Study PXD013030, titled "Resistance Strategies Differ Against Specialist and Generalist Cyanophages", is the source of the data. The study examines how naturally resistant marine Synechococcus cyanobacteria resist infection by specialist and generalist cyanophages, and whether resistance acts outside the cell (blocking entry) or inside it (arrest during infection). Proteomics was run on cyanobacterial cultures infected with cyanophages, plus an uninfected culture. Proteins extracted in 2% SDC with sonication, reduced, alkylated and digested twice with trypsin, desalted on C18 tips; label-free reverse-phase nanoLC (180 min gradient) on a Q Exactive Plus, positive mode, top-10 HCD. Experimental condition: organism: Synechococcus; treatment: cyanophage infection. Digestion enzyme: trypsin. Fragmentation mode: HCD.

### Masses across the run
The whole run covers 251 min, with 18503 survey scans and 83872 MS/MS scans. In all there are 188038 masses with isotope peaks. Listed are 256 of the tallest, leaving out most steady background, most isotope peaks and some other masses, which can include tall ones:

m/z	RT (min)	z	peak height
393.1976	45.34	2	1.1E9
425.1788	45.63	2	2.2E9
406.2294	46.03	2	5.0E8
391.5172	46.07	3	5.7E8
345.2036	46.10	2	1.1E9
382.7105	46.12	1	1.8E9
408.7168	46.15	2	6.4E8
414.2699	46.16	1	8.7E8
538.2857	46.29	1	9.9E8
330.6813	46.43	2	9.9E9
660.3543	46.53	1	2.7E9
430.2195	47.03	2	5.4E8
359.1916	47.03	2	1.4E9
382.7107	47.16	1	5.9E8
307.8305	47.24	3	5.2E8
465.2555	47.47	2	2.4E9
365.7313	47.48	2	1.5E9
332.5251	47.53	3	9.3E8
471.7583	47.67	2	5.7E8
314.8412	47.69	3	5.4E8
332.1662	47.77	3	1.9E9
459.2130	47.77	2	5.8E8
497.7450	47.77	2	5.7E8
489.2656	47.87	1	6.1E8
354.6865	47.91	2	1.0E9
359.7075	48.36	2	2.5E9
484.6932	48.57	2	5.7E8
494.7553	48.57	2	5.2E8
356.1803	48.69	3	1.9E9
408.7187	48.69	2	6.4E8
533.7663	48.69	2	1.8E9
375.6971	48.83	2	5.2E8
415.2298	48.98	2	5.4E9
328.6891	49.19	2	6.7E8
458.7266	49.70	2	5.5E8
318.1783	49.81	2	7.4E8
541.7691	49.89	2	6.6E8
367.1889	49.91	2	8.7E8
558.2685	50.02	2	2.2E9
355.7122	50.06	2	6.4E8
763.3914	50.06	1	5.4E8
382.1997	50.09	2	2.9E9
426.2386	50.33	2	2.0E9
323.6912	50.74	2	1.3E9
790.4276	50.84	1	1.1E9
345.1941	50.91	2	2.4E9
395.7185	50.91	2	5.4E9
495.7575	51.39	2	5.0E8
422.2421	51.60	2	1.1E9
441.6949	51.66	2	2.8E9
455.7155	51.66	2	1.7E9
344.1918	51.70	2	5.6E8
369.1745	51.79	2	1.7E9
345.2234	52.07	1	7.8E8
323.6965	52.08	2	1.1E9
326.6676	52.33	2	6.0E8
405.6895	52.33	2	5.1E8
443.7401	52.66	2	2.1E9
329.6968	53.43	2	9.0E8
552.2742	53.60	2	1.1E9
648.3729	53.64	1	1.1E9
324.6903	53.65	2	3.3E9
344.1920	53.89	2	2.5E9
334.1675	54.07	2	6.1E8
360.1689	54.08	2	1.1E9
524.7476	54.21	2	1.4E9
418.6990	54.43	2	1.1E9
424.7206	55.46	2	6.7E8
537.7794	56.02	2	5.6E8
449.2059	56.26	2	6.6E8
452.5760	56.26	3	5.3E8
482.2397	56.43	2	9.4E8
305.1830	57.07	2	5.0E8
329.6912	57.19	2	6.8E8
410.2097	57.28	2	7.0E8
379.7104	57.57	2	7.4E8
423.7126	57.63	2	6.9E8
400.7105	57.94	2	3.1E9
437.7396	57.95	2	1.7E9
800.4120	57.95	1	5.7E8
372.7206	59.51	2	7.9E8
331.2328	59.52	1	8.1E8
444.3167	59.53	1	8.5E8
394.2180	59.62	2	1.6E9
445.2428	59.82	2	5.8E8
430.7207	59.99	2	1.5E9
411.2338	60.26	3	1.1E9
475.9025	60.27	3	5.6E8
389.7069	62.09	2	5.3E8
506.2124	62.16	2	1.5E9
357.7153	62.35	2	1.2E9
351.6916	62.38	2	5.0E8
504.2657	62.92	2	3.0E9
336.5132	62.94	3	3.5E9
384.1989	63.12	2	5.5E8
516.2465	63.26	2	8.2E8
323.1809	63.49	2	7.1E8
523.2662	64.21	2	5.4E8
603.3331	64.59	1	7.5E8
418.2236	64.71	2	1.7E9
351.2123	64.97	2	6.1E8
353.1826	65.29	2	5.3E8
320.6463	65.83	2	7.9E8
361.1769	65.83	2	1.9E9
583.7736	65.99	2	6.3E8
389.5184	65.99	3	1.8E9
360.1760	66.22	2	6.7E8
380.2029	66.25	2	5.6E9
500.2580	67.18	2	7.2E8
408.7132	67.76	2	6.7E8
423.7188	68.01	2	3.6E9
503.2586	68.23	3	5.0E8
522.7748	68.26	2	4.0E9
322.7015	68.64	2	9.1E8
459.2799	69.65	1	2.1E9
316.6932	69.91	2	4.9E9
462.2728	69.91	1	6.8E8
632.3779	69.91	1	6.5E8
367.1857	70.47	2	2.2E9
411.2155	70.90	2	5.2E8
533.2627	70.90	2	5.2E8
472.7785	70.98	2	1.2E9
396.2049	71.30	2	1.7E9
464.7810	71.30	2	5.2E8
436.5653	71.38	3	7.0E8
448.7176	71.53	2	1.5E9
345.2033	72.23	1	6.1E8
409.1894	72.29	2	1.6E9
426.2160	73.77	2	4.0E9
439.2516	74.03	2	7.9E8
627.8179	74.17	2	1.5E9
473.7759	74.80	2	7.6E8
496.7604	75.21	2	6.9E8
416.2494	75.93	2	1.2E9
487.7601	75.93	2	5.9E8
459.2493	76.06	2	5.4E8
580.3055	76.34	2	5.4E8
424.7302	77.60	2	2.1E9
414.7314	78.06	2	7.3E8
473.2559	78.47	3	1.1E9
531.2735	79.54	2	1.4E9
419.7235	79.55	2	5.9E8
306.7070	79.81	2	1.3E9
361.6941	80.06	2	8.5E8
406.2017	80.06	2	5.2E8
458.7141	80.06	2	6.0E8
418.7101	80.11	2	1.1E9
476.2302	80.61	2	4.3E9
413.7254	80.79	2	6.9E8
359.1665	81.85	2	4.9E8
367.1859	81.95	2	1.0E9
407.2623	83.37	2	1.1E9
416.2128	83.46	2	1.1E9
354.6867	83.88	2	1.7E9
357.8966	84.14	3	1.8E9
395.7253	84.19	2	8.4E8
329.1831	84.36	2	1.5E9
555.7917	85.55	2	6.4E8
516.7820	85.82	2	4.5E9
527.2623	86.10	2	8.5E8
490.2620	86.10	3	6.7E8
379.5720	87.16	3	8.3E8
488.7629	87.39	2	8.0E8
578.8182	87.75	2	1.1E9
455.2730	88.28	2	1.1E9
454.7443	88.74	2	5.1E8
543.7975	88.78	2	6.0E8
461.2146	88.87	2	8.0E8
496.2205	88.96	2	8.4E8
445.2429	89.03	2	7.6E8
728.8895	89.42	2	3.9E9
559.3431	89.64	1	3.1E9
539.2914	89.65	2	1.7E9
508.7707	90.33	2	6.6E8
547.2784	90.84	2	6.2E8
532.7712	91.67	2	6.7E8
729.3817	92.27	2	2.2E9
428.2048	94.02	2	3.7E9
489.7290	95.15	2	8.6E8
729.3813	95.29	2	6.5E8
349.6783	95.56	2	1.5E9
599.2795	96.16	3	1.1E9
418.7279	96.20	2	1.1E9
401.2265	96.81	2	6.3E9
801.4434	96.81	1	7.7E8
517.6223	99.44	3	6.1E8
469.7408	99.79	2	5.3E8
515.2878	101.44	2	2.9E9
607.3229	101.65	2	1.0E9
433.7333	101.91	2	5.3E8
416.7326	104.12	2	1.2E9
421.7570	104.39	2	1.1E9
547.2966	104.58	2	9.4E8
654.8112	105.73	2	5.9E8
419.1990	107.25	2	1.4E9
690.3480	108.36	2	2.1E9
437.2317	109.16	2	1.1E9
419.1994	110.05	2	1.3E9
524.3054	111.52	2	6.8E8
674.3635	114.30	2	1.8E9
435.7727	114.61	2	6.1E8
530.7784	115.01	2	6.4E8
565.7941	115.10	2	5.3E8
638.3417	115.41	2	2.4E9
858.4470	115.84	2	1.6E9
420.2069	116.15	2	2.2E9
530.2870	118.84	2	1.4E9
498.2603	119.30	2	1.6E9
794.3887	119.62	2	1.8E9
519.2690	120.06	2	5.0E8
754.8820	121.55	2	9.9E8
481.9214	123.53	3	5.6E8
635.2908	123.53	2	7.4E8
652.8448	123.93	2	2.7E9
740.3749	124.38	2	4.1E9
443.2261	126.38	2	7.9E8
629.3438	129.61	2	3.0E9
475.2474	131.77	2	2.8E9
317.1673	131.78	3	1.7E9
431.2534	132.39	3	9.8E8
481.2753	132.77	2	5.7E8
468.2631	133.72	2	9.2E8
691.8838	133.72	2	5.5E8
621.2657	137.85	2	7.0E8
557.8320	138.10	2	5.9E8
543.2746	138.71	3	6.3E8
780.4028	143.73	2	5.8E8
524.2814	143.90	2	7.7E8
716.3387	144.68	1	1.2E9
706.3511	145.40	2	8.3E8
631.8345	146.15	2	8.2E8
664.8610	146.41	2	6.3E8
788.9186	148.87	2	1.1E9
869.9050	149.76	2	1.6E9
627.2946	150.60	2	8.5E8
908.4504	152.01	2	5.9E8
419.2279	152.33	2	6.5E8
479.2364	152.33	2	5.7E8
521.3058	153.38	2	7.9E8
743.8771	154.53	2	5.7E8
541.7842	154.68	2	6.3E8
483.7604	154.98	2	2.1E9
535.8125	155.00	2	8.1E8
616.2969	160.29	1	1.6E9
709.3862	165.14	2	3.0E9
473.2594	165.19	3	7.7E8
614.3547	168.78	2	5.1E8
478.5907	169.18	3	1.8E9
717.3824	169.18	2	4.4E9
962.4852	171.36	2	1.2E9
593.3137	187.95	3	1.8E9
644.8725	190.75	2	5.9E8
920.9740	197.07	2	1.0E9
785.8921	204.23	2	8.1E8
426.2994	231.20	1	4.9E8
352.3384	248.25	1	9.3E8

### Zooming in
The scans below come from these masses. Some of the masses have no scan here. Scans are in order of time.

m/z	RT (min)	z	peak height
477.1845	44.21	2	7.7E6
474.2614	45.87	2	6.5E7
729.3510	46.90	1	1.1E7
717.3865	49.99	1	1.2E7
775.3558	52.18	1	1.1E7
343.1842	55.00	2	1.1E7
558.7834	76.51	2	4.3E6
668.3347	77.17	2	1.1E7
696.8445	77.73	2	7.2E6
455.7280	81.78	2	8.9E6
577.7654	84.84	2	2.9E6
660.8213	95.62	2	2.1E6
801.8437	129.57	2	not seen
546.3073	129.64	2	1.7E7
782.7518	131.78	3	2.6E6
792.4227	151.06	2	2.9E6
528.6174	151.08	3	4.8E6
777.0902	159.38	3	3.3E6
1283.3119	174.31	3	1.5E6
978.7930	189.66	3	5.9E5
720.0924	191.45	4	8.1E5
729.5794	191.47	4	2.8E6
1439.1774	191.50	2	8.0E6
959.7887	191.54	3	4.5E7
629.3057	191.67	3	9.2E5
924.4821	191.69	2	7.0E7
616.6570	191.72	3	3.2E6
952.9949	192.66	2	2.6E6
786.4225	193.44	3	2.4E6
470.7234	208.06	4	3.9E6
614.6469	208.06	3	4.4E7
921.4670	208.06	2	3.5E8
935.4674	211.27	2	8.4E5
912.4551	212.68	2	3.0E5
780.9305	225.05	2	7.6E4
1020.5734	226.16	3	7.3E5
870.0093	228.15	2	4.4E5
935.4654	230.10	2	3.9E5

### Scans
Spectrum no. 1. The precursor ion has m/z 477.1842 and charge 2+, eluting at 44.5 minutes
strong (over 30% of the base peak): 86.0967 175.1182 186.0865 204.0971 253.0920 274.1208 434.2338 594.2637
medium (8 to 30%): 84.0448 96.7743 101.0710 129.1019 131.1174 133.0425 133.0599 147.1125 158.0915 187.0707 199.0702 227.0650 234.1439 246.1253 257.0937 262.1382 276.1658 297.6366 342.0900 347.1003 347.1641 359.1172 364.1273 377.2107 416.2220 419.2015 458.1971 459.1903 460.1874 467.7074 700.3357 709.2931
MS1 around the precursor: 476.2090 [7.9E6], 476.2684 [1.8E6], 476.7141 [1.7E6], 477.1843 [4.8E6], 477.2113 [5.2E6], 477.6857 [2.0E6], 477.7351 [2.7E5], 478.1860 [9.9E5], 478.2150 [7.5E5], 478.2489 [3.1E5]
Suggested sequence: EDDC[Carbamidomethyl]GTTR
Probability correct: 99%
Lower-ranked matches: nothing close
Interpreted peaks:
  84.0448 imm(E-18)
  133.0425 imm(C(cam))
  158.0915 y1-17
  175.1182 y1
  227.0650 b2-18
  276.1658 y2
  297.6366 y5^2
  342.0900 b3-18
  377.2107 y3
  416.2220 y4-18
  434.2338 y4
  594.2637 y5
  709.2931 y6

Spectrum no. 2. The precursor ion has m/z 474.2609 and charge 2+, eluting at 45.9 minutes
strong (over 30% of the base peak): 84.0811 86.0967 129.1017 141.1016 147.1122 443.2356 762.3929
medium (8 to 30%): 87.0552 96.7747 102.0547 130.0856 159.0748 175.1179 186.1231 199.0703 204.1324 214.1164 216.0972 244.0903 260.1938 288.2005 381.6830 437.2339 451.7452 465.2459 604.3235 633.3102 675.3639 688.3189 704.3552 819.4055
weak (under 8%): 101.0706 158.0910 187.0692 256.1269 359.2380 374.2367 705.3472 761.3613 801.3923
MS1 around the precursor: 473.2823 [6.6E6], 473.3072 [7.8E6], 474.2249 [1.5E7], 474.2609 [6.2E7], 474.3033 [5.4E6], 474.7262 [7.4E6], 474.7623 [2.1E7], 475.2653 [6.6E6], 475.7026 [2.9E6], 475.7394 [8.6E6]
Suggested sequence: K[Carbamidomethyl]SATENIK
Probability correct: 45%
Lower-ranked matches: [Carbamidomethyl]-KSATENIK (confidence 40%); [Carbamidomethyl]-KSATENLK (confidence 5%)
Interpreted peaks for the leading candidate:
  84.0811 imm(K-17)
  86.0967 imm(L/I)
  87.0552 imm(N)
  102.0547 imm(E)
  129.1017 y1-18
  130.0856 y1-17
  147.1122 y1
  214.1164 b4-18^2
  256.1269 b2-17
  260.1938 y2
  374.2367 y3
  465.2459 parent-18^2
  604.3235 y5
  675.3639 y6
  688.3189 b6
  762.3929 y7
  801.3923 b7

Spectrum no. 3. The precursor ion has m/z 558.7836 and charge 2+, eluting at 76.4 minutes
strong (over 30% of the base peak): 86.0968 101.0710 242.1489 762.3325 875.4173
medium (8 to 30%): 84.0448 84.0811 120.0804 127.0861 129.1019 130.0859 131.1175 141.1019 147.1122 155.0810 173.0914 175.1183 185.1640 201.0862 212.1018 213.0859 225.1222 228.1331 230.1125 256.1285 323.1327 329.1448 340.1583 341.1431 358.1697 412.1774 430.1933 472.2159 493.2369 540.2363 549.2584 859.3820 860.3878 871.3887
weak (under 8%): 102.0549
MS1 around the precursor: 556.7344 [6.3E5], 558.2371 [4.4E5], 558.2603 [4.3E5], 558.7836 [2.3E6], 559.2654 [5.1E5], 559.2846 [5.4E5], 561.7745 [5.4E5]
Suggested sequence: IQLSQEQDR
Probability correct: 90%
Lower-ranked matches: nothing close
Interpreted peaks:
  84.0448 imm(E-18)
  86.0968 imm(L/I)
  101.0710 imm(Q)
  102.0549 imm(E)
  175.1183 y1
  225.1222 b2-17
  242.1489 b2
  329.1448 y5-18^2
  493.2369 y8-18^2
  762.3325 y6
  875.4173 y7

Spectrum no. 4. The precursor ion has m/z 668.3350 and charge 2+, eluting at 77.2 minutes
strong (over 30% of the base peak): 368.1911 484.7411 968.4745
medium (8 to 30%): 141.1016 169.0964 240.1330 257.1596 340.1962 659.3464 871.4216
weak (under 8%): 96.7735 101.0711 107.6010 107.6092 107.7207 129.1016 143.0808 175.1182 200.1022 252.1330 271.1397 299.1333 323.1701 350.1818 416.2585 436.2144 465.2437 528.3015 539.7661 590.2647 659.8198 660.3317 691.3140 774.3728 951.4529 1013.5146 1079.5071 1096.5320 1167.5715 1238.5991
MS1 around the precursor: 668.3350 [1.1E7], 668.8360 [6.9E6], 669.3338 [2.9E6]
Suggested sequence: PAAQPPDNEIQR
Probability correct: 99%
Lower-ranked matches: nothing close
Interpreted peaks:
  101.0711 imm(Q)
  141.1016 a2
  143.0808 internal-AA
  169.0964 b2
  175.1182 y1
  200.1022 internal-AQ
  240.1330 b3
  271.1397 internal-AAQ
  323.1701 internal-QPP
  340.1962 a4
  350.1818 b4-18
  368.1911 b4
  416.2585 y3
  436.2144 y7^2
  465.2437 b5
  484.7411 y8^2
  539.7661 y9-18^2
  659.3464 y5
  659.8198 parent-17^2
  774.3728 y6
  871.4216 y7
  951.4529 y8-17
  968.4745 y8
  1079.5071 y9-17
  1096.5320 y9
  1167.5715 y10
  1238.5991 y11

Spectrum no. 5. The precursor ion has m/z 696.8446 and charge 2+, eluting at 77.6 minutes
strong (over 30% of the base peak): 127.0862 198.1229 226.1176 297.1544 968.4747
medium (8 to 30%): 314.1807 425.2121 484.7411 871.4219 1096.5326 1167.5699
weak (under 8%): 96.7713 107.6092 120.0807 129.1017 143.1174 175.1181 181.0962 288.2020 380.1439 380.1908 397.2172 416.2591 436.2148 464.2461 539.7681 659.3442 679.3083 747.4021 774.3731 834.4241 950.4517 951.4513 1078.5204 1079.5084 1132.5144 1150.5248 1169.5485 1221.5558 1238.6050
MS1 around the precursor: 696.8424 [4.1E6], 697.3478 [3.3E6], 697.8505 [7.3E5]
Compared with scan 4, this peptide measures about 57.02 Da heavier. Shared peaks include that scan's y6, y7, y7^2, y8, y8^2, y9, y10 and y11. Shifted by that mass: that scan's b2 to 226.1176, b3 to 297.1544, b4 to 425.2121.
Suggested sequence: [Carbamidomethyl]-PAAQPPDNEIQR
Probability correct: 85%
Lower-ranked matches: nothing close
Interpreted peaks:
  127.0862 a1
  175.1181 y1
  198.1229 a2
  226.1176 b2
  297.1544 b3
  397.2172 a4
  416.2591 y3
  425.2121 b4
  436.2148 y7^2
  484.7411 y8^2
  539.7681 y9-18^2
  659.3442 y5
  774.3731 y6
  871.4219 y7
  951.4513 y8-17
  968.4747 y8
  1078.5204 y9-18
  1079.5084 y9-17
  1096.5326 y9
  1167.5699 y10
  1238.6050 y11

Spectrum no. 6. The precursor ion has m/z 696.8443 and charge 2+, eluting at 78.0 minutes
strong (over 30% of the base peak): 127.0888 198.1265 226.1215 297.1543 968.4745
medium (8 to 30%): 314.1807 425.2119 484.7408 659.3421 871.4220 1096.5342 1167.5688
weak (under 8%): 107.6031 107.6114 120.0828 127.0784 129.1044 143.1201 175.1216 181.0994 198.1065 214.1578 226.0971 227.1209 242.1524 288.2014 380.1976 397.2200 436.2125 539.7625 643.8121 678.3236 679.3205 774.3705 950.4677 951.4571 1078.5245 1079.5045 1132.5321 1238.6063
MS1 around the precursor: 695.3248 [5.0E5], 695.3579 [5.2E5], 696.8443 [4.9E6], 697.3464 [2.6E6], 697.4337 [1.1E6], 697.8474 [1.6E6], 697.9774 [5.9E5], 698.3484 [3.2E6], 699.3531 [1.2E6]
The same precursor as scan 5 and at about the same time. The peaks in common include that scan's y6, y7, y7^2, y8, y8^2, y9, y10 and y11.
Suggested sequence: [Carbamidomethyl]-PAAQPPDNEIQR
Probability correct: 85%
Lower-ranked matches: nothing close
Interpreted peaks:
  297.1543 b3
  397.2200 a4
  425.2119 b4
  436.2125 y7^2
  484.7408 y8^2
  539.7625 y9-18^2
  659.3421 y5
  774.3705 y6
  871.4220 y7
  950.4677 y8-18
  951.4571 y8-17
  968.4745 y8
  1078.5245 y9-18
  1079.5045 y9-17
  1096.5342 y9
  1167.5688 y10
  1238.6063 y11

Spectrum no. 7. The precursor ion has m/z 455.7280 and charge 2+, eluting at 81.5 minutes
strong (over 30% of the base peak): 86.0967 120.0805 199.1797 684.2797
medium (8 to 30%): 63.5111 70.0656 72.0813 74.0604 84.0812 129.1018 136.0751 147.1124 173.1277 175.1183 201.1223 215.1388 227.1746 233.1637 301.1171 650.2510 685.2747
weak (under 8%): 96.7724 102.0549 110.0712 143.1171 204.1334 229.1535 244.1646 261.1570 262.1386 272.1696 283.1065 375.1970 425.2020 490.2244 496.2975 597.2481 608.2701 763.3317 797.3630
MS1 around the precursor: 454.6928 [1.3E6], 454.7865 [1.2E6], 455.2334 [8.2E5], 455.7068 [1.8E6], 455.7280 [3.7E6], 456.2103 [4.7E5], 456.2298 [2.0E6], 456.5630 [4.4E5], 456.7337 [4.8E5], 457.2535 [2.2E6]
Suggested sequence: LLSGDYDK
Probability correct: 99%
Lower-ranked matches: nothing close
Interpreted peaks:
  84.0812 imm(K-17)
  86.0967 imm(L/I)
  129.1018 y1-18
  136.0751 imm(Y)
  147.1124 y1
  173.1277 internal-LS-28
  199.1797 a2
  201.1223 internal-LS
  227.1746 b2
  262.1386 y2
  425.2020 y3
  597.2481 y5
  684.2797 y6
  797.3630 y7

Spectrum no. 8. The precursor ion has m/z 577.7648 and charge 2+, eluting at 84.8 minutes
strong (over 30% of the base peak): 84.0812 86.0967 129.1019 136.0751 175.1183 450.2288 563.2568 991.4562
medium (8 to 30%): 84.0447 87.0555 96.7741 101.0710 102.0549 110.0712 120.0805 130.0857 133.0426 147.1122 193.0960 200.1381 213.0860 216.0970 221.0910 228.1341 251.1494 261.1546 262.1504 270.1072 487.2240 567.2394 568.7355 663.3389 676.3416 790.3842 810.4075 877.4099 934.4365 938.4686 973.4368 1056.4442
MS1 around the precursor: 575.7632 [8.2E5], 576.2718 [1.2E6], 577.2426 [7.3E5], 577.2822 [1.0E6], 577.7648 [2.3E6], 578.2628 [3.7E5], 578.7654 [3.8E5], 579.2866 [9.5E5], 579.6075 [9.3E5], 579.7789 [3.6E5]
Suggested sequence: YGGSNLGNMGGK
Probability correct: 99%
Lower-ranked matches: nothing close
Interpreted peaks:
  84.0812 imm(K-17)
  86.0967 imm(L/I)
  87.0555 imm(N)
  129.1019 y1-18
  130.0857 y1-17
  136.0751 imm(Y)
  147.1122 y1
  193.0960 a2
  200.1381 internal-NL-28
  221.0910 b2
  228.1341 internal-NL
  261.1546 y3
  487.2240 y11-18^2
  563.2568 y6
  676.3416 y7
  790.3842 y8
  877.4099 y9
  934.4365 y10
  991.4562 y11

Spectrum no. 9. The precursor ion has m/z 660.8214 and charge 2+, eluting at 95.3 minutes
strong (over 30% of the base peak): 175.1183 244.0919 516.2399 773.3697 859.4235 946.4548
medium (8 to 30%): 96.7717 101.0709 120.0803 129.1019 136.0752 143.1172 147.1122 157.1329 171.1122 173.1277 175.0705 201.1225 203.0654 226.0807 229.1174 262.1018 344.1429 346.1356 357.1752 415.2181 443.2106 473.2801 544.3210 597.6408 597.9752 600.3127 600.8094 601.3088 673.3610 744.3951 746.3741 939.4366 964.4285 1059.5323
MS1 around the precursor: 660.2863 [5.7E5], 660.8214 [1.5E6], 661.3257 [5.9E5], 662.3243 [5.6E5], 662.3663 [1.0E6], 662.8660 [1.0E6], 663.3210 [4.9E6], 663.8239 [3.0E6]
Suggested sequence: SSSISDAEAGQIR
Probability correct: 99%
Lower-ranked matches: nothing close
Interpreted peaks:
  101.0709 imm(Q)
  173.1277 internal-SI-28
  175.0705 b2
  175.1183 y1
  201.1225 internal-SI
  203.0654 internal-SD
  244.0919 b3-18
  262.1018 b3
  357.1752 b4-18
  473.2801 y4
  544.3210 y5
  673.3610 y6
  744.3951 y7
  859.4235 y8
  946.4548 y9
  1059.5323 y10

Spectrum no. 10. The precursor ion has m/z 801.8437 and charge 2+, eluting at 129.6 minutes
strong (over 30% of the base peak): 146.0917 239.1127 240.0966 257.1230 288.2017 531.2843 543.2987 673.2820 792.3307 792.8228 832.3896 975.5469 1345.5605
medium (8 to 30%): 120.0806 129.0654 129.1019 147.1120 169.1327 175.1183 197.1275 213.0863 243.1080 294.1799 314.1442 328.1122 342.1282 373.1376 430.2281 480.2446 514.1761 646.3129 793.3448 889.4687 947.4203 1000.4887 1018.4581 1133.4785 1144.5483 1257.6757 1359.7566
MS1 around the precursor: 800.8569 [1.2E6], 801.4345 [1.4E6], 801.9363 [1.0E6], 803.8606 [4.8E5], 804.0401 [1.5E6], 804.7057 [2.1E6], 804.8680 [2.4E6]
Suggested sequence: no confident match

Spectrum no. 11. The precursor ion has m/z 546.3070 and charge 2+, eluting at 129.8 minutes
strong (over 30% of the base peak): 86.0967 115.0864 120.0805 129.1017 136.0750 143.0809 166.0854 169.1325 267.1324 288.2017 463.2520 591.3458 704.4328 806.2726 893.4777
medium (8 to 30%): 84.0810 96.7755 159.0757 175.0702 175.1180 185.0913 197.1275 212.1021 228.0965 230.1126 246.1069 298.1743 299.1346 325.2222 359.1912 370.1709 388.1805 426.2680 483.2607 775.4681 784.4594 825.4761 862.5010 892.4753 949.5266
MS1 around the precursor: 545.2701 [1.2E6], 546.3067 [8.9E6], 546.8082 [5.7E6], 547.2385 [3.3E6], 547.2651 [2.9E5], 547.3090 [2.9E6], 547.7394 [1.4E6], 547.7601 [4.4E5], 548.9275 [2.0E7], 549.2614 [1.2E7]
Suggested sequence: not identified

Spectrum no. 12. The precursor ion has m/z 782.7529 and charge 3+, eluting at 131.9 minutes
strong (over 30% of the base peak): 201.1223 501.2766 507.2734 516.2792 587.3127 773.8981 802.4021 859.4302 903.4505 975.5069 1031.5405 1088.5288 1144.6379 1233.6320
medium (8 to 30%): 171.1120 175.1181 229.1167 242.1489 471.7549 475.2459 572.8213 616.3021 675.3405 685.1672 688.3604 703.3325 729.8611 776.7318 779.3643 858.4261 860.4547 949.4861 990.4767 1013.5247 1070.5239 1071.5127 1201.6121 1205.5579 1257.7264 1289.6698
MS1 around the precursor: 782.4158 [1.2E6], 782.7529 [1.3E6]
Suggested sequence: AVAIM[Oxidation]KSAATALIGQTNTPASGGAK selected as M+1
Probability correct: 90%
Lower-ranked matches: nothing close
Interpreted peaks:
  171.1120 b2
  201.1223 y2-17
  242.1489 b3
  471.7549 b10-18^2
  507.2734 b11-18^2
  516.2792 b11^2
  572.8213 b12^2
  587.3127 y7
  688.3604 y8
  802.4021 y9
  903.4505 y10
  1070.5239 y12-18
  1088.5288 y12
  1144.6379 b12
  1201.6121 y13
  1257.7264 b13

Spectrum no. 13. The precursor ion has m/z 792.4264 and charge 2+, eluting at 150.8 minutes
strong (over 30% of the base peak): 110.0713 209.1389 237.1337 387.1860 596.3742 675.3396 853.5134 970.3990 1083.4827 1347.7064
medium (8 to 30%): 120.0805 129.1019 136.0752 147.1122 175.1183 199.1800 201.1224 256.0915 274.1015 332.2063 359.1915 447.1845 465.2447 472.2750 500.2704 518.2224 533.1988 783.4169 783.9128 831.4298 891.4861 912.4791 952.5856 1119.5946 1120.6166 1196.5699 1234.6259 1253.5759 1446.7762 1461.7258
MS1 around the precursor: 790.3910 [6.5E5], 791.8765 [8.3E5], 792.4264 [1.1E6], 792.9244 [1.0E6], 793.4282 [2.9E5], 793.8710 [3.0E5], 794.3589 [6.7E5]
Suggested sequence: HVLDEVNLSTLSTR
Probability correct: 90%
Lower-ranked matches: nothing close
Interpreted peaks:
  110.0713 imm(H)
  175.1183 y1
  201.1224 internal-LS
  209.1389 a2
  237.1337 b2
  332.2063 b3-18
  465.2447 b4
  675.3396 b6-18
  783.4169 parent-18^2
  783.9128 parent-17^2
  891.4861 y8
  1119.5946 y10
  1234.6259 y11
  1347.7064 y12
  1446.7762 y13

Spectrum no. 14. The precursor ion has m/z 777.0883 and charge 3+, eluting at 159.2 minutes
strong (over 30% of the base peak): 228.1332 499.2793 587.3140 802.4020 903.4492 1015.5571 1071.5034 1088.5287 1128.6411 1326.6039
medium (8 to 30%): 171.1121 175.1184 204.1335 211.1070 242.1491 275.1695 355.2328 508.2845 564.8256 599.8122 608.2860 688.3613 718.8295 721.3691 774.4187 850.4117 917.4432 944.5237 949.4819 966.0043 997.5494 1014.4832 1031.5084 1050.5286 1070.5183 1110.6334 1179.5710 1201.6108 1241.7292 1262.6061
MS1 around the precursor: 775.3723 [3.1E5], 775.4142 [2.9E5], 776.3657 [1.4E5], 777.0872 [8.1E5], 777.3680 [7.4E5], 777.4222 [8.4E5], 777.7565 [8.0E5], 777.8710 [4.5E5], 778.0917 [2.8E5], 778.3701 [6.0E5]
Suggested sequence: AVAIMKSAATALIGQTNTPASGGAK
Probability correct: 99%
Lower-ranked matches: nothing close
Interpreted peaks:
  171.1121 b2
  242.1491 b3
  275.1695 y3
  355.2328 b4
  499.2793 b11-18^2
  508.2845 b11^2
  564.8256 b12^2
  587.3140 y7
  688.3613 y8
  802.4020 y9
  903.4492 y10
  944.5237 b10
  997.5494 b11-18
  1014.4832 y11-17
  1015.5571 b11
  1031.5084 y11
  1070.5183 y12-18
  1071.5034 y12-17
  1088.5287 y12
  1110.6334 b12-18
  1128.6411 b12
  1201.6108 y13
  1241.7292 b13

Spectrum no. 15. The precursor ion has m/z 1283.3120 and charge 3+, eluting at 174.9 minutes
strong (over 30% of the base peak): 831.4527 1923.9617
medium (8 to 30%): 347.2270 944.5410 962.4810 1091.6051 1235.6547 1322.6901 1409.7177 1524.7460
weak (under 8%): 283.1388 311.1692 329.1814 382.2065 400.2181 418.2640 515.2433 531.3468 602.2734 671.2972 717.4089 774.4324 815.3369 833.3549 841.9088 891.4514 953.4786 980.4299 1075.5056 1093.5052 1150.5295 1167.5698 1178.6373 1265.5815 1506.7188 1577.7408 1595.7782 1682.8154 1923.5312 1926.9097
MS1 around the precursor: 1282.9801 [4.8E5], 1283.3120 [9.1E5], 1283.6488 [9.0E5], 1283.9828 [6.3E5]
Suggested sequence: unidentified

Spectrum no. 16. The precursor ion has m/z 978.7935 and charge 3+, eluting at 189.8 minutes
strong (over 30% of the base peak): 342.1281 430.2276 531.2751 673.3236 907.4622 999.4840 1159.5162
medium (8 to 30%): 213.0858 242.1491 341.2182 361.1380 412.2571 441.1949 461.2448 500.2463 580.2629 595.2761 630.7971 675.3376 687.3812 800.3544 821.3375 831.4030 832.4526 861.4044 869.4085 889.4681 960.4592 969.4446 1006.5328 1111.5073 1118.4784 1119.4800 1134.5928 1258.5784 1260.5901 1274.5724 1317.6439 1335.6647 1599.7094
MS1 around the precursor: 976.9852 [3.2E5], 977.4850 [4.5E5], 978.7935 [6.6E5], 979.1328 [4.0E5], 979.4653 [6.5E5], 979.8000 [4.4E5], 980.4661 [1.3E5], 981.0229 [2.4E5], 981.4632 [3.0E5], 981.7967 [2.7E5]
Suggested sequence: not identified

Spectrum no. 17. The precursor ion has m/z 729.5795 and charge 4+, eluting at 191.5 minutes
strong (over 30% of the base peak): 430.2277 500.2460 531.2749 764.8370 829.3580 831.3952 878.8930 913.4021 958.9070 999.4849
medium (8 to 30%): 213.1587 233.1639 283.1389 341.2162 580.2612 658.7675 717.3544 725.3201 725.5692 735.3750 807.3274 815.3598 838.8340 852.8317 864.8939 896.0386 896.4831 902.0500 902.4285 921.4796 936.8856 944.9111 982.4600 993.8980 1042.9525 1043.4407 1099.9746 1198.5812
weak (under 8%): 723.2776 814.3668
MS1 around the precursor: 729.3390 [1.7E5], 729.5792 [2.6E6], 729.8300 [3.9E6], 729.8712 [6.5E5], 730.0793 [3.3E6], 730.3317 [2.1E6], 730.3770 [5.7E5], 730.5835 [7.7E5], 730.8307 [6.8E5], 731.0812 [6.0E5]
Suggested sequence: VLQAFQYVQSNPDEVC[Carbamidomethyl]PANWTPGEK and a calcium ion in place of two protons (+37.947 Da), position not fixed by the fragments
Probability correct: 40%
Lower-ranked matches: nothing close
Interpreted peaks:
  213.1587 b2
  283.1389 internal-PAN
  341.2162 b3
  430.2277 y4
  500.2460 y9^2
  531.2749 y5
  580.2612 y10^2
  717.3544 y6
  725.3201 parent-17^4
  725.5692 parent-17^4 isotope
  814.3668 y7-17
  831.3952 y7
  902.4285 y8
  982.4600 y9-17
  999.4849 y9

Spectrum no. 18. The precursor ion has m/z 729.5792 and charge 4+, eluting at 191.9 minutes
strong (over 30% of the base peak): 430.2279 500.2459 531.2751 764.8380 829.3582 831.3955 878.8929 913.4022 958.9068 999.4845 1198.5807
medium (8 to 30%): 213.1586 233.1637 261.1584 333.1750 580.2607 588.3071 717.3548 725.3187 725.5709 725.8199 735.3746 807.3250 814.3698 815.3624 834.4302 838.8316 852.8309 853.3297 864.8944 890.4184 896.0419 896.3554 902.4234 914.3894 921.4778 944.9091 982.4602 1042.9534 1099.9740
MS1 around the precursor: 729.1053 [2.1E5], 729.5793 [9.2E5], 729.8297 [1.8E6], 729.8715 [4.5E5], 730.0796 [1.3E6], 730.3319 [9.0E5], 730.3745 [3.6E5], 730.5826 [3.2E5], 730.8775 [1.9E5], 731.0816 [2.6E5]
Suggested sequence: VLQAFQYVQSNPDEVC[Carbamidomethyl]PANWTPGEK + a calcium ion in place of two protons (+37.947 Da) (site open)
Probability correct: 40%
Lower-ranked matches: nothing close
Interpreted peaks:
  213.1586 b2
  333.1750 y3
  430.2279 y4
  500.2459 y9^2
  531.2751 y5
  580.2607 y10^2
  717.3548 y6
  725.3187 parent-17^4
  725.5709 parent-17^4 isotope
  725.8199 parent-17^4 2nd isotope
  814.3698 y7-17
  831.3955 y7
  982.4602 y9-17
  999.4845 y9

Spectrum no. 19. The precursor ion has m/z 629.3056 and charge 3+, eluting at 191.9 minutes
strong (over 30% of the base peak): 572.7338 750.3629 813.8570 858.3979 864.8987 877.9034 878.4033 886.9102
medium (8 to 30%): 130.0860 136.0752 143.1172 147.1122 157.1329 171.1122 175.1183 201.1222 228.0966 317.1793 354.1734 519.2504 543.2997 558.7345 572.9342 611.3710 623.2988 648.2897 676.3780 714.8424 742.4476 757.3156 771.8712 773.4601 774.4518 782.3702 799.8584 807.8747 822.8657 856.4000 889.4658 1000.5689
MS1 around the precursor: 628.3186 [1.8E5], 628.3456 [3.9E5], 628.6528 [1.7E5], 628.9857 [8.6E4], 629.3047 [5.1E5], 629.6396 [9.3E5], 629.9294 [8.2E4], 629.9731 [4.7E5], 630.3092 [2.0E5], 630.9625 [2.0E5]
Suggested sequence: LGTDAGMLAFEPATVNIK and a calcium ion in place of two protons (+37.947 Da), position not fixed by the fragments
Probability correct: 40%
Lower-ranked matches: nothing close
Interpreted peaks:
  130.0860 y1-17
  143.1172 a2
  147.1122 y1
  171.1122 b2
  201.1222 internal-TV
  623.2988 parent-18^3
  714.8424 y13^2
  742.4476 y7
  750.3629 y14^2
  807.8747 y15^2
  858.3979 y16^2
  877.9034 y17-18^2
  878.4033 y17-17^2
  886.9102 y17^2

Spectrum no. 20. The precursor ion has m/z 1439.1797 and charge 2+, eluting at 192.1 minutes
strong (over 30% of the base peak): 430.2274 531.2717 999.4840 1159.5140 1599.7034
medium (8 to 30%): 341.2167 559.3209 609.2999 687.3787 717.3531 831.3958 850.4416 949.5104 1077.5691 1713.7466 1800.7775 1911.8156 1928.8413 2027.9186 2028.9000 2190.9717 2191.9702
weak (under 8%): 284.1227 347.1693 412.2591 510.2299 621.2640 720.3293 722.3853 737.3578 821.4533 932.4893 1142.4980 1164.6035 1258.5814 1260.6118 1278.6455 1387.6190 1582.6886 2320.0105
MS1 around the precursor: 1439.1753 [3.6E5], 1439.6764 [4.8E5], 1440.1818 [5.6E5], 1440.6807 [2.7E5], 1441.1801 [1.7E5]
Suggested sequence: VLQAFQYVQSNPDEVC[Carbamidomethyl]PANWTPGEK
Probability correct: 99%
Lower-ranked matches: nothing close
Interpreted peaks:
  284.1227 internal-PGE
  341.2167 b3
  347.1693 internal-QAF
  430.2274 y4
  510.2299 internal-AFQY
  531.2717 y5
  559.3209 b5
  687.3787 b6
  717.3531 y6
  831.3958 y7
  850.4416 b7
  932.4893 b8-17
  949.5104 b8
  999.4840 y9
  1077.5691 b9
  1142.4980 y10-17
  1159.5140 y10
  1164.6035 b10
  1258.5814 y11
  1278.6455 b11
  1387.6190 y12
  1582.6886 y14-17
  1599.7034 y14
  1713.7466 y15
  1800.7775 y16
  1911.8156 y17-17
  1928.8413 y17
  2027.9186 y18
  2190.9717 y19
  2191.9702 y19 isotope

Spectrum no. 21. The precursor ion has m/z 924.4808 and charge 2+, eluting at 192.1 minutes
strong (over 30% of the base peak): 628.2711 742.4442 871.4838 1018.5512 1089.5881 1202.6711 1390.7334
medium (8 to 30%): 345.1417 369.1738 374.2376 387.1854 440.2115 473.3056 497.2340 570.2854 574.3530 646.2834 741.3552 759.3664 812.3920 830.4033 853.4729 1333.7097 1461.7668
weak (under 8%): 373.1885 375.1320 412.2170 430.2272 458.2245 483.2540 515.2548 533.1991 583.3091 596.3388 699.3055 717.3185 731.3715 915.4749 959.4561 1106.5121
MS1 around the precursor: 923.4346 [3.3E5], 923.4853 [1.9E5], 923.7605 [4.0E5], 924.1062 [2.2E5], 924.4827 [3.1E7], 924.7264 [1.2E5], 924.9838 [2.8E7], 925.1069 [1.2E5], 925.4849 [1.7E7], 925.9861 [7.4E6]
Suggested sequence: LGTDAGMLAFEPATVNIK
Probability correct: 99%
Lower-ranked matches: nothing close
Interpreted peaks:
  345.1417 internal-GTDA
  369.1738 b4-18
  373.1885 internal-AGML
  374.2376 y3
  375.1320 internal-DAGM
  387.1854 b4
  430.2272 a5
  440.2115 b5-18
  458.2245 b5
  473.3056 y4
  483.2540 internal-PATVN
  497.2340 b6-18
  574.3530 y5
  596.3388 internal-PATVNI
  628.2711 b7-18
  646.2834 b7
  731.3715 a8
  741.3552 b8-18
  742.4442 y7
  759.3664 b8
  812.3920 b9-18
  830.4033 b9
  853.4729 y8-18
  871.4838 y8
  915.4749 parent-18^2
  959.4561 b10-18
  1018.5512 y9
  1089.5881 y10
  1106.5121 b11
  1202.6711 y11
  1333.7097 y12
  1390.7334 y13
  1461.7668 y14

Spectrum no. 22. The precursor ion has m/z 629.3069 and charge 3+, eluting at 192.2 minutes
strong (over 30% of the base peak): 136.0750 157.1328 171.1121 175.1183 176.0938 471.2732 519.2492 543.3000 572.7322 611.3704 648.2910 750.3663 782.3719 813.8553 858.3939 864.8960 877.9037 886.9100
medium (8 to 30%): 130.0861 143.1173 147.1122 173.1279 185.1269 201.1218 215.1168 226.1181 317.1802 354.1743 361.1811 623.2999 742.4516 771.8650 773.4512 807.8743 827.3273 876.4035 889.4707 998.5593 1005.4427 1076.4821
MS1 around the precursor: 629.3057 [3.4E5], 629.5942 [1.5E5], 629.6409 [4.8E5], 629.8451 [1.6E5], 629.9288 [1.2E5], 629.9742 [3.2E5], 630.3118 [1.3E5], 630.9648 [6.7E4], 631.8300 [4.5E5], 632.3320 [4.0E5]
Suggested sequence: LGTDAGMLAFEPATVNIK and a potassium ion in place of a proton (+37.956 Da), position not fixed by the fragments
Probability correct: 40%
Lower-ranked matches: nothing close
Interpreted peaks:
  130.0861 y1-17
  143.1173 a2
  147.1122 y1
  171.1121 b2
  623.2999 parent-18^3
  742.4516 y7
  750.3663 y14^2
  807.8743 y15^2
  858.3939 y16^2
  877.9037 y17-18^2
  886.9100 y17^2

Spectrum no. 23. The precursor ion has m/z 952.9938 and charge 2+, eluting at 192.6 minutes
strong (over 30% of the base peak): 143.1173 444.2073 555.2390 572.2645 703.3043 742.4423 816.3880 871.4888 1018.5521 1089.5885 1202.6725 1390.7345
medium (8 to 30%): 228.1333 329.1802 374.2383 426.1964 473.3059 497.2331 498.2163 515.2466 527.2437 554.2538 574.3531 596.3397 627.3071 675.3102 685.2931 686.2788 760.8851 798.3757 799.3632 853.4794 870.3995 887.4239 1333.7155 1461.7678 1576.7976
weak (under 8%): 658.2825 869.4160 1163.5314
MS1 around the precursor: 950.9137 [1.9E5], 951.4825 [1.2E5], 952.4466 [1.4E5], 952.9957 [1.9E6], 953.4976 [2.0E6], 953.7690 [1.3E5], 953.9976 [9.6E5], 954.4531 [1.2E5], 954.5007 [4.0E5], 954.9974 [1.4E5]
Suggested sequence: unidentified

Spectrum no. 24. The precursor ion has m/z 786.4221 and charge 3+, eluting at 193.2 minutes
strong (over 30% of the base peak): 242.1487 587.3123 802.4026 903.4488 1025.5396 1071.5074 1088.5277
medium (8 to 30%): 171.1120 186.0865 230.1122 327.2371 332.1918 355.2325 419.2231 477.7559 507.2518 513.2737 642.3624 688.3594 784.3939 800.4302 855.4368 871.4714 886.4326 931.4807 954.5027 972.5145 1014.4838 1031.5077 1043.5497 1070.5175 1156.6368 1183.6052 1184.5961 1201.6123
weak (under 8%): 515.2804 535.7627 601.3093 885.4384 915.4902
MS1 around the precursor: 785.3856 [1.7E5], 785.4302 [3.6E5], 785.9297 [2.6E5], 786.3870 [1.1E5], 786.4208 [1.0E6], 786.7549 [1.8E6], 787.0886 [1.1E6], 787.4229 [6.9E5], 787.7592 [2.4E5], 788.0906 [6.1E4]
Compared with scan 14, the neutral mass is about 28.00 Da heavier. Recurring here: scan 14's b4, y7, y8, y9, y10, y11, y12 and y13. Shifted by that mass: scan 14's b10 to 972.5145, b11 to 1043.5497, b12 to 1156.6368.
Suggested sequence: AVAIMK[Formyl]SAATALIGQTNTPASGGAK
Probability correct: 85%
Lower-ranked matches: nothing close
Interpreted peaks:
  171.1120 b2
  186.0865 internal-GQ
  230.1122 internal-QT
  242.1487 b3
  327.2371 a4
  332.1918 y4
  355.2325 b4
  419.2231 y5
  477.7559 b10-18^2
  507.2518 y11-18^2
  513.2737 b11-18^2
  535.7627 y12-18^2
  587.3123 y7
  601.3093 y13^2
  642.3624 b6
  688.3594 y8
  784.3939 y9-18
  800.4302 b8
  802.4026 y9
  871.4714 b9
  885.4384 y10-18
  903.4488 y10
  954.5027 b10-18
  972.5145 b10
  1014.4838 y11-17
  1025.5396 b11-18
  1031.5077 y11
  1043.5497 b11
  1070.5175 y12-18
  1071.5074 y12-17
  1088.5277 y12
  1156.6368 b12
  1183.6052 y13-18
  1184.5961 y13-17
  1201.6123 y13

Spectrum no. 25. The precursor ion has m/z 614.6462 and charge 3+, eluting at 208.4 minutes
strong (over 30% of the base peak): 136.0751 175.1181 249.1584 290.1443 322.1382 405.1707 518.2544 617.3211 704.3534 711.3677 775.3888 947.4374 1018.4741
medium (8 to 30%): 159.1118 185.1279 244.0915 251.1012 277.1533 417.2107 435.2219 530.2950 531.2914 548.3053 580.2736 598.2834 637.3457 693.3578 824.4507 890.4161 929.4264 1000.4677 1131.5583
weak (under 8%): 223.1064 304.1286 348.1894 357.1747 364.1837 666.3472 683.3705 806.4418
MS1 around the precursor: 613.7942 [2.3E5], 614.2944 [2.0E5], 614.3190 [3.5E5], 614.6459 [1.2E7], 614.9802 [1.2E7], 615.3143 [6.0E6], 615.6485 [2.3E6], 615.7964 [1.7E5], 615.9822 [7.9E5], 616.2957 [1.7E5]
Suggested sequence: YISYALLAGDASVLDDR
Probability correct: 95%
Lower-ranked matches: nothing close
Interpreted peaks:
  136.0751 imm(Y)
  175.1181 y1
  185.1279 internal-AL
  223.1064 internal-SY-28
  244.0915 internal-AGD
  249.1584 a2
  251.1012 internal-SY
  277.1533 b2
  290.1443 y2
  304.1286 internal-SYA-18
  322.1382 internal-SYA
  348.1894 internal-YAL
  357.1747 internal-LAGD
  364.1837 b3
  405.1707 y3
  435.2219 internal-ISYA
  518.2544 y4
  580.2736 b5-18
  598.2834 b5
  617.3211 y5
  683.3705 a6
  693.3578 b6-18
  704.3534 y6
  711.3677 b6
  775.3888 y7
  806.4418 b7-18
  824.4507 b7
  890.4161 y8
  929.4264 y9-18
  947.4374 y9
  1000.4677 y10-18
  1018.4741 y10
  1131.5583 y11

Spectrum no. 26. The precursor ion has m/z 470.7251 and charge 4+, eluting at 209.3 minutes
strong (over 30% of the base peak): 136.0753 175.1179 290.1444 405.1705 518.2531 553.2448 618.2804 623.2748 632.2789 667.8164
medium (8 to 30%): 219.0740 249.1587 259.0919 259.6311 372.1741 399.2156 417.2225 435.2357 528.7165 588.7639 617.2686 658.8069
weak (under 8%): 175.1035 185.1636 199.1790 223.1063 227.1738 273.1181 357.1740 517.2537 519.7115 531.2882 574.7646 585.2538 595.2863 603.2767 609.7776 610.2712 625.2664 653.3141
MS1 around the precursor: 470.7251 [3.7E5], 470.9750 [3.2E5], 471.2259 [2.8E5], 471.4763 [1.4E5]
Suggested sequence: YISYALLAGDASVLDDR + a potassium ion in place of a proton (+37.956 Da) (site open)
Probability correct: 40%
Lower-ranked matches: nothing close
Interpreted peaks:
  136.0753 imm(Y)
  175.1179 y1
  199.1790 internal-LL-28
  227.1738 internal-LL
  249.1587 a2
  259.6311 y4^2
  273.1181 y2-17
  290.1444 y2
  405.1705 y3
  518.2531 y4
  519.7115 y10-18^2
  528.7165 y10^2
  585.2538 y11^2

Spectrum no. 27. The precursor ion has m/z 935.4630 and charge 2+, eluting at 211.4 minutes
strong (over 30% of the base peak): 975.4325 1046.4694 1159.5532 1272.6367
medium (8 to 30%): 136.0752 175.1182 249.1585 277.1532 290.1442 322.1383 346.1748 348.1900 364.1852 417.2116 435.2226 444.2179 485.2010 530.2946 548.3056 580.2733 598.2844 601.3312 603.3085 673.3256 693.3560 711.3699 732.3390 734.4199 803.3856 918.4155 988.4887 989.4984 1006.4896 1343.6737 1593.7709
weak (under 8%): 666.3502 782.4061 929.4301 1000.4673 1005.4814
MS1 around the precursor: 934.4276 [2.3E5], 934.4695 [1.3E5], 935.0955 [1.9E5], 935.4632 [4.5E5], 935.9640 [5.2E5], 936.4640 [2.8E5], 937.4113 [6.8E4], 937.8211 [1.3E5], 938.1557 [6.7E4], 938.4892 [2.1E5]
Against scan 25, the neutral mass is about 27.99 Da heavier. Shared peaks include that scan's b2, b3, b5, b6, y1 and y2. Moved by the same mass: scan 25's y7 to 803.3856, y8 to 918.4155, y9 to 975.4325, y10 to 1046.4694, y11 to 1159.5532.
Suggested sequence: YISYALLAGDAS[Formyl]VLDDR
Probability correct: 85%
Lower-ranked matches: nothing close
Interpreted peaks:
  136.0752 imm(Y)
  175.1182 y1
  249.1585 a2
  277.1532 b2
  290.1442 y2
  322.1383 internal-SYA
  346.1748 b3-18
  348.1900 internal-YAL
  364.1852 b3
  435.2226 internal-ISYA
  598.2844 b5
  693.3560 b6-18
  711.3699 b6
  803.3856 y7
  918.4155 y8
  975.4325 y9
  1046.4694 y10
  1159.5532 y11
  1272.6367 y12
  1343.6737 y13
  1593.7709 y15

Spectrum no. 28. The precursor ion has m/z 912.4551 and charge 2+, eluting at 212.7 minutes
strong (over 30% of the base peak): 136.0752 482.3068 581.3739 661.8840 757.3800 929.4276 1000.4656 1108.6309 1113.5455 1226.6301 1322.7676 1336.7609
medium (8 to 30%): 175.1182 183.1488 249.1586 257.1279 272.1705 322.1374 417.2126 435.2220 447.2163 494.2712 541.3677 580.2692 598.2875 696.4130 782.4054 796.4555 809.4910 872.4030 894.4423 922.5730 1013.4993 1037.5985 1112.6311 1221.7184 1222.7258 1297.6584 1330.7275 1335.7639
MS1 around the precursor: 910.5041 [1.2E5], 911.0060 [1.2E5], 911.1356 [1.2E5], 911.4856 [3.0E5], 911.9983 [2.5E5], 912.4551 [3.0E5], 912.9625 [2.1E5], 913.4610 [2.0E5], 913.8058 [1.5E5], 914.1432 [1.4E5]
Suggested sequence: YISYALLAGDASVLDD[Dehydrated]R
Probability correct: 35%
Lower-ranked matches: YISYALLAGDASVLD[Dehydrated]DR (confidence 35%); YISYALLAGDAS[Dehydrated]VLDDR (confidence 20%)
Interpreted peaks for the leading candidate:
  136.0752 imm(Y)
  175.1182 y1
  249.1586 a2
  322.1374 internal-SYA
  435.2220 internal-ISYA
  580.2692 b5-18
  598.2875 b5
  757.3800 y7
  872.4030 y8
  929.4276 y9
  1000.4656 y10
  1113.5455 y11
  1226.6301 y12
  1297.6584 y13

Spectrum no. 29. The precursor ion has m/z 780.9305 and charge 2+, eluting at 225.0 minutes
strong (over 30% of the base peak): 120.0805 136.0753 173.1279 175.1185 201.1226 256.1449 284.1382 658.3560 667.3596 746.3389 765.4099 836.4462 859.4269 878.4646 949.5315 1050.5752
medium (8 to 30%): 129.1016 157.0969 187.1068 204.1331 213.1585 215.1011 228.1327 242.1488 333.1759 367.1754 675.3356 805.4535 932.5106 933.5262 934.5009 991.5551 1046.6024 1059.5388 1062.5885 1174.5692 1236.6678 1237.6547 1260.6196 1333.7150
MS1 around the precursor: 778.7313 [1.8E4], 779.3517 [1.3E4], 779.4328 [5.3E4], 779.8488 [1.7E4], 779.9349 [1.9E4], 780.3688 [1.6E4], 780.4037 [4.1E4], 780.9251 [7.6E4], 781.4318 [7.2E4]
Suggested sequence: VGAPWTLAAYVVEGK
Probability correct: 90%
Lower-ranked matches: nothing close
Interpreted peaks:
  129.1016 a2
  136.0753 imm(Y)
  157.0969 b2
  187.1068 y2-17
  204.1331 y2
  228.1327 b3
  256.1449 internal-PW-28
  284.1382 internal-PW
  333.1759 y3
  658.3560 y12-18^2
  667.3596 y12^2
  765.4099 y7
  836.4462 y8
  932.5106 y9-17
  949.5315 y9
  1050.5752 y10
  1236.6678 y11
  1333.7150 y12

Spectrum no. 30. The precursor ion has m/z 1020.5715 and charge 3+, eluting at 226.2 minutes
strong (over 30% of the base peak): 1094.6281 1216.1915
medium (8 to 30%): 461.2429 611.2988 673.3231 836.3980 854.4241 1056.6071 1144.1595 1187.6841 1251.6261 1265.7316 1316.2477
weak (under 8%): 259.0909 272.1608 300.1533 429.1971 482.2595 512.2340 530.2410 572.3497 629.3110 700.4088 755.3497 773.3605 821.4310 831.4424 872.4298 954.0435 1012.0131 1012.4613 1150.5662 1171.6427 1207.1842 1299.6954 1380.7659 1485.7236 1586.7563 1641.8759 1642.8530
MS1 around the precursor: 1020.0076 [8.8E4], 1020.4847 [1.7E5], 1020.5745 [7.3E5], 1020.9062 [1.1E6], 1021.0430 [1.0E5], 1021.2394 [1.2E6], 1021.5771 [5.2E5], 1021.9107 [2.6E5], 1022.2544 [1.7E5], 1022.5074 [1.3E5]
Suggested sequence: GLEETVGSVPALRPQLIQDTAALQGLVQR
Probability correct: 90%
Lower-ranked matches: nothing close
Interpreted peaks:
  259.0909 internal-EE
  272.1608 a3
  300.1533 b3
  429.1971 b4
  512.2340 b5-18
  530.2410 b5
  572.3497 y5
  611.2988 b6-18
  629.3110 b6
  700.4088 y6
  755.3497 b8-18
  773.3605 b8
  854.4241 b9-18
  872.4298 b9
  954.0435 y17^2
  1056.6071 y10
  1094.6281 y20^2
  1144.1595 y21^2
  1171.6427 y11
  1187.6841 y22^2
  1207.1842 y23-18^2
  1216.1915 y23^2
  1265.7316 y24^2
  1299.6954 y12
  1316.2477 y25^2
  1380.7659 y26^2

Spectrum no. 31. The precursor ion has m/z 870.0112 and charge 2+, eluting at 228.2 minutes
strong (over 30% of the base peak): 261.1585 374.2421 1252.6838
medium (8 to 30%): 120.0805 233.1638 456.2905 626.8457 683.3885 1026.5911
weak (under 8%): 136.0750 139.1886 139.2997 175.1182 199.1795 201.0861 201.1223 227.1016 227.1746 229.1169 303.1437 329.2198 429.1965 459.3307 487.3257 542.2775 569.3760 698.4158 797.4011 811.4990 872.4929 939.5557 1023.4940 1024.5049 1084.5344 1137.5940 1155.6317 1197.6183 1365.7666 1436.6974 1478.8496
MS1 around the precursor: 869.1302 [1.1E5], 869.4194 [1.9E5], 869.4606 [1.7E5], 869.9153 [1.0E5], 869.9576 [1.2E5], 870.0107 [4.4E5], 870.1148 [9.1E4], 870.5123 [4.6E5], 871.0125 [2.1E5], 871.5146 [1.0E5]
Suggested sequence: IFLLPESQLELPLAR
Probability correct: 99%
Lower-ranked matches: nothing close
Interpreted peaks:
  120.0805 imm(F)
  175.1182 y1
  199.1795 internal-LL-28
  227.1016 internal-PE
  227.1746 internal-LL
  233.1638 a2
  261.1585 b2
  374.2421 b3
  456.2905 y4
  459.3307 a4
  487.3257 b4
  569.3760 y5
  626.8457 y11^2
  683.3885 y12^2
  698.4158 y6
  811.4990 y7
  939.5557 y8
  1026.5911 y9
  1155.6317 y10
  1252.6838 y11
  1365.7666 y12
  1478.8496 y13

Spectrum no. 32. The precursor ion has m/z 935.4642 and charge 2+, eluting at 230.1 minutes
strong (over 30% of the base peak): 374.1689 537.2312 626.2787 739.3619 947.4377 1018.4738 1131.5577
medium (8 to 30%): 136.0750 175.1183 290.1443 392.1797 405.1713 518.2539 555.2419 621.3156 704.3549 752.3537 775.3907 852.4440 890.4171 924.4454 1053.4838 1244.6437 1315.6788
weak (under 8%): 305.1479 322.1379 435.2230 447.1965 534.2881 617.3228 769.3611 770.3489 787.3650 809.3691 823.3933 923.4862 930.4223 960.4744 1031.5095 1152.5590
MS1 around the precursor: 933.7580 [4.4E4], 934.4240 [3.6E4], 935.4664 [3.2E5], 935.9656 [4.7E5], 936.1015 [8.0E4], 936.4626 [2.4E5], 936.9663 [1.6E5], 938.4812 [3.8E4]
Against scan 25, this peptide measures about 28.00 Da heavier. The peaks in common include scan 25's y4, y5, y6, y7, y8, y9, y10 and y11. Shifted by that mass: that scan's b2 to 305.1479, b3 to 392.1797, b5 to 626.2787, b6 to 739.3619, b7 to 852.4440.
Suggested sequence: [Formyl]-YISYALLAGDASVLDDR
Probability correct: 90%
Lower-ranked matches: nothing close
Interpreted peaks:
  136.0750 imm(Y)
  175.1183 y1
  290.1443 y2
  305.1479 b2
  322.1379 internal-SYA
  374.1689 b3-18
  392.1797 b3
  405.1713 y3
  435.2230 internal-ISYA
  518.2539 y4
  537.2312 b4-18
  555.2419 b4
  617.3228 y5
  626.2787 b5
  704.3549 y6
  739.3619 b6
  775.3907 y7
  852.4440 b7
  890.4171 y8
  923.4862 b8
  947.4377 y9
  1018.4738 y10
  1131.5577 y11
  1244.6437 y12
  1315.6788 y13

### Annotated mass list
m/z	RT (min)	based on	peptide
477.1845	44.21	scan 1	EDDC[Carbamidomethyl]GTTR
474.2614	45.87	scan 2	K[Carbamidomethyl]SATENIK (site uncertain)
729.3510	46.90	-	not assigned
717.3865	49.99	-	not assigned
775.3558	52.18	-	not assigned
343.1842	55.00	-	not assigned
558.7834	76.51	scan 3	IQLSQEQDR
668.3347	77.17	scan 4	PAAQPPDNEIQR
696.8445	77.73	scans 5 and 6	[Carbamidomethyl]-PAAQPPDNEIQR
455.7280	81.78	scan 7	LLSGDYDK
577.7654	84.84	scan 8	YGGSNLGNMGGK
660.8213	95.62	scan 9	SSSISDAEAGQIR
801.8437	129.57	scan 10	not assigned
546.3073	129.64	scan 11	not assigned
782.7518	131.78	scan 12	AVAIM[Oxidation]KSAATALIGQTNTPASGGAK selected as M+1
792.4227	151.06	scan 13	HVLDEVNLSTLSTR
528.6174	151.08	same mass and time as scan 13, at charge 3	HVLDEVNLSTLSTR
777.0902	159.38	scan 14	AVAIMKSAATALIGQTNTPASGGAK
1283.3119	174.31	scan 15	not assigned
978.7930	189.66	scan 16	not assigned
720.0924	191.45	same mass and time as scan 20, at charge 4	VLQAFQYVQSNPDEVC[Carbamidomethyl]PANWTPGEK
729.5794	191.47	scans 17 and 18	VLQAFQYVQSNPDEVC[Carbamidomethyl]PANWTPGEK plus a calcium ion in place of two protons (+37.947 Da), site not determined (only a guess)
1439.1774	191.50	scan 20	VLQAFQYVQSNPDEVC[Carbamidomethyl]PANWTPGEK
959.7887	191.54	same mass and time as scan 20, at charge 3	VLQAFQYVQSNPDEVC[Carbamidomethyl]PANWTPGEK
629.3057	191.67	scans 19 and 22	LGTDAGMLAFEPATVNIK + a potassium ion in place of a proton (+37.956 Da) (site open) (only a guess)
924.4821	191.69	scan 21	LGTDAGMLAFEPATVNIK
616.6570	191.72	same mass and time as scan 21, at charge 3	LGTDAGMLAFEPATVNIK
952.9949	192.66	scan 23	not assigned
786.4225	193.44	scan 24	AVAIMK[Formyl]SAATALIGQTNTPASGGAK
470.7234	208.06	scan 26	YISYALLAGDASVLDDR plus a potassium ion in place of a proton (+37.956 Da), site not determined (only a guess)
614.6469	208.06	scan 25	YISYALLAGDASVLDDR
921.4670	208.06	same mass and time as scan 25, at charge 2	YISYALLAGDASVLDDR
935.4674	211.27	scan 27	YISYALLAGDAS[Formyl]VLDDR
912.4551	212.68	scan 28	YISYALLAGDASVLDD[Dehydrated]R (site uncertain)
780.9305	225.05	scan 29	VGAPWTLAAYVVEGK
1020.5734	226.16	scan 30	GLEETVGSVPALRPQLIQDTAALQGLVQR
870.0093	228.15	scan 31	IFLLPESQLELPLAR
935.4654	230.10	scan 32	[Formyl]-YISYALLAGDASVLDDR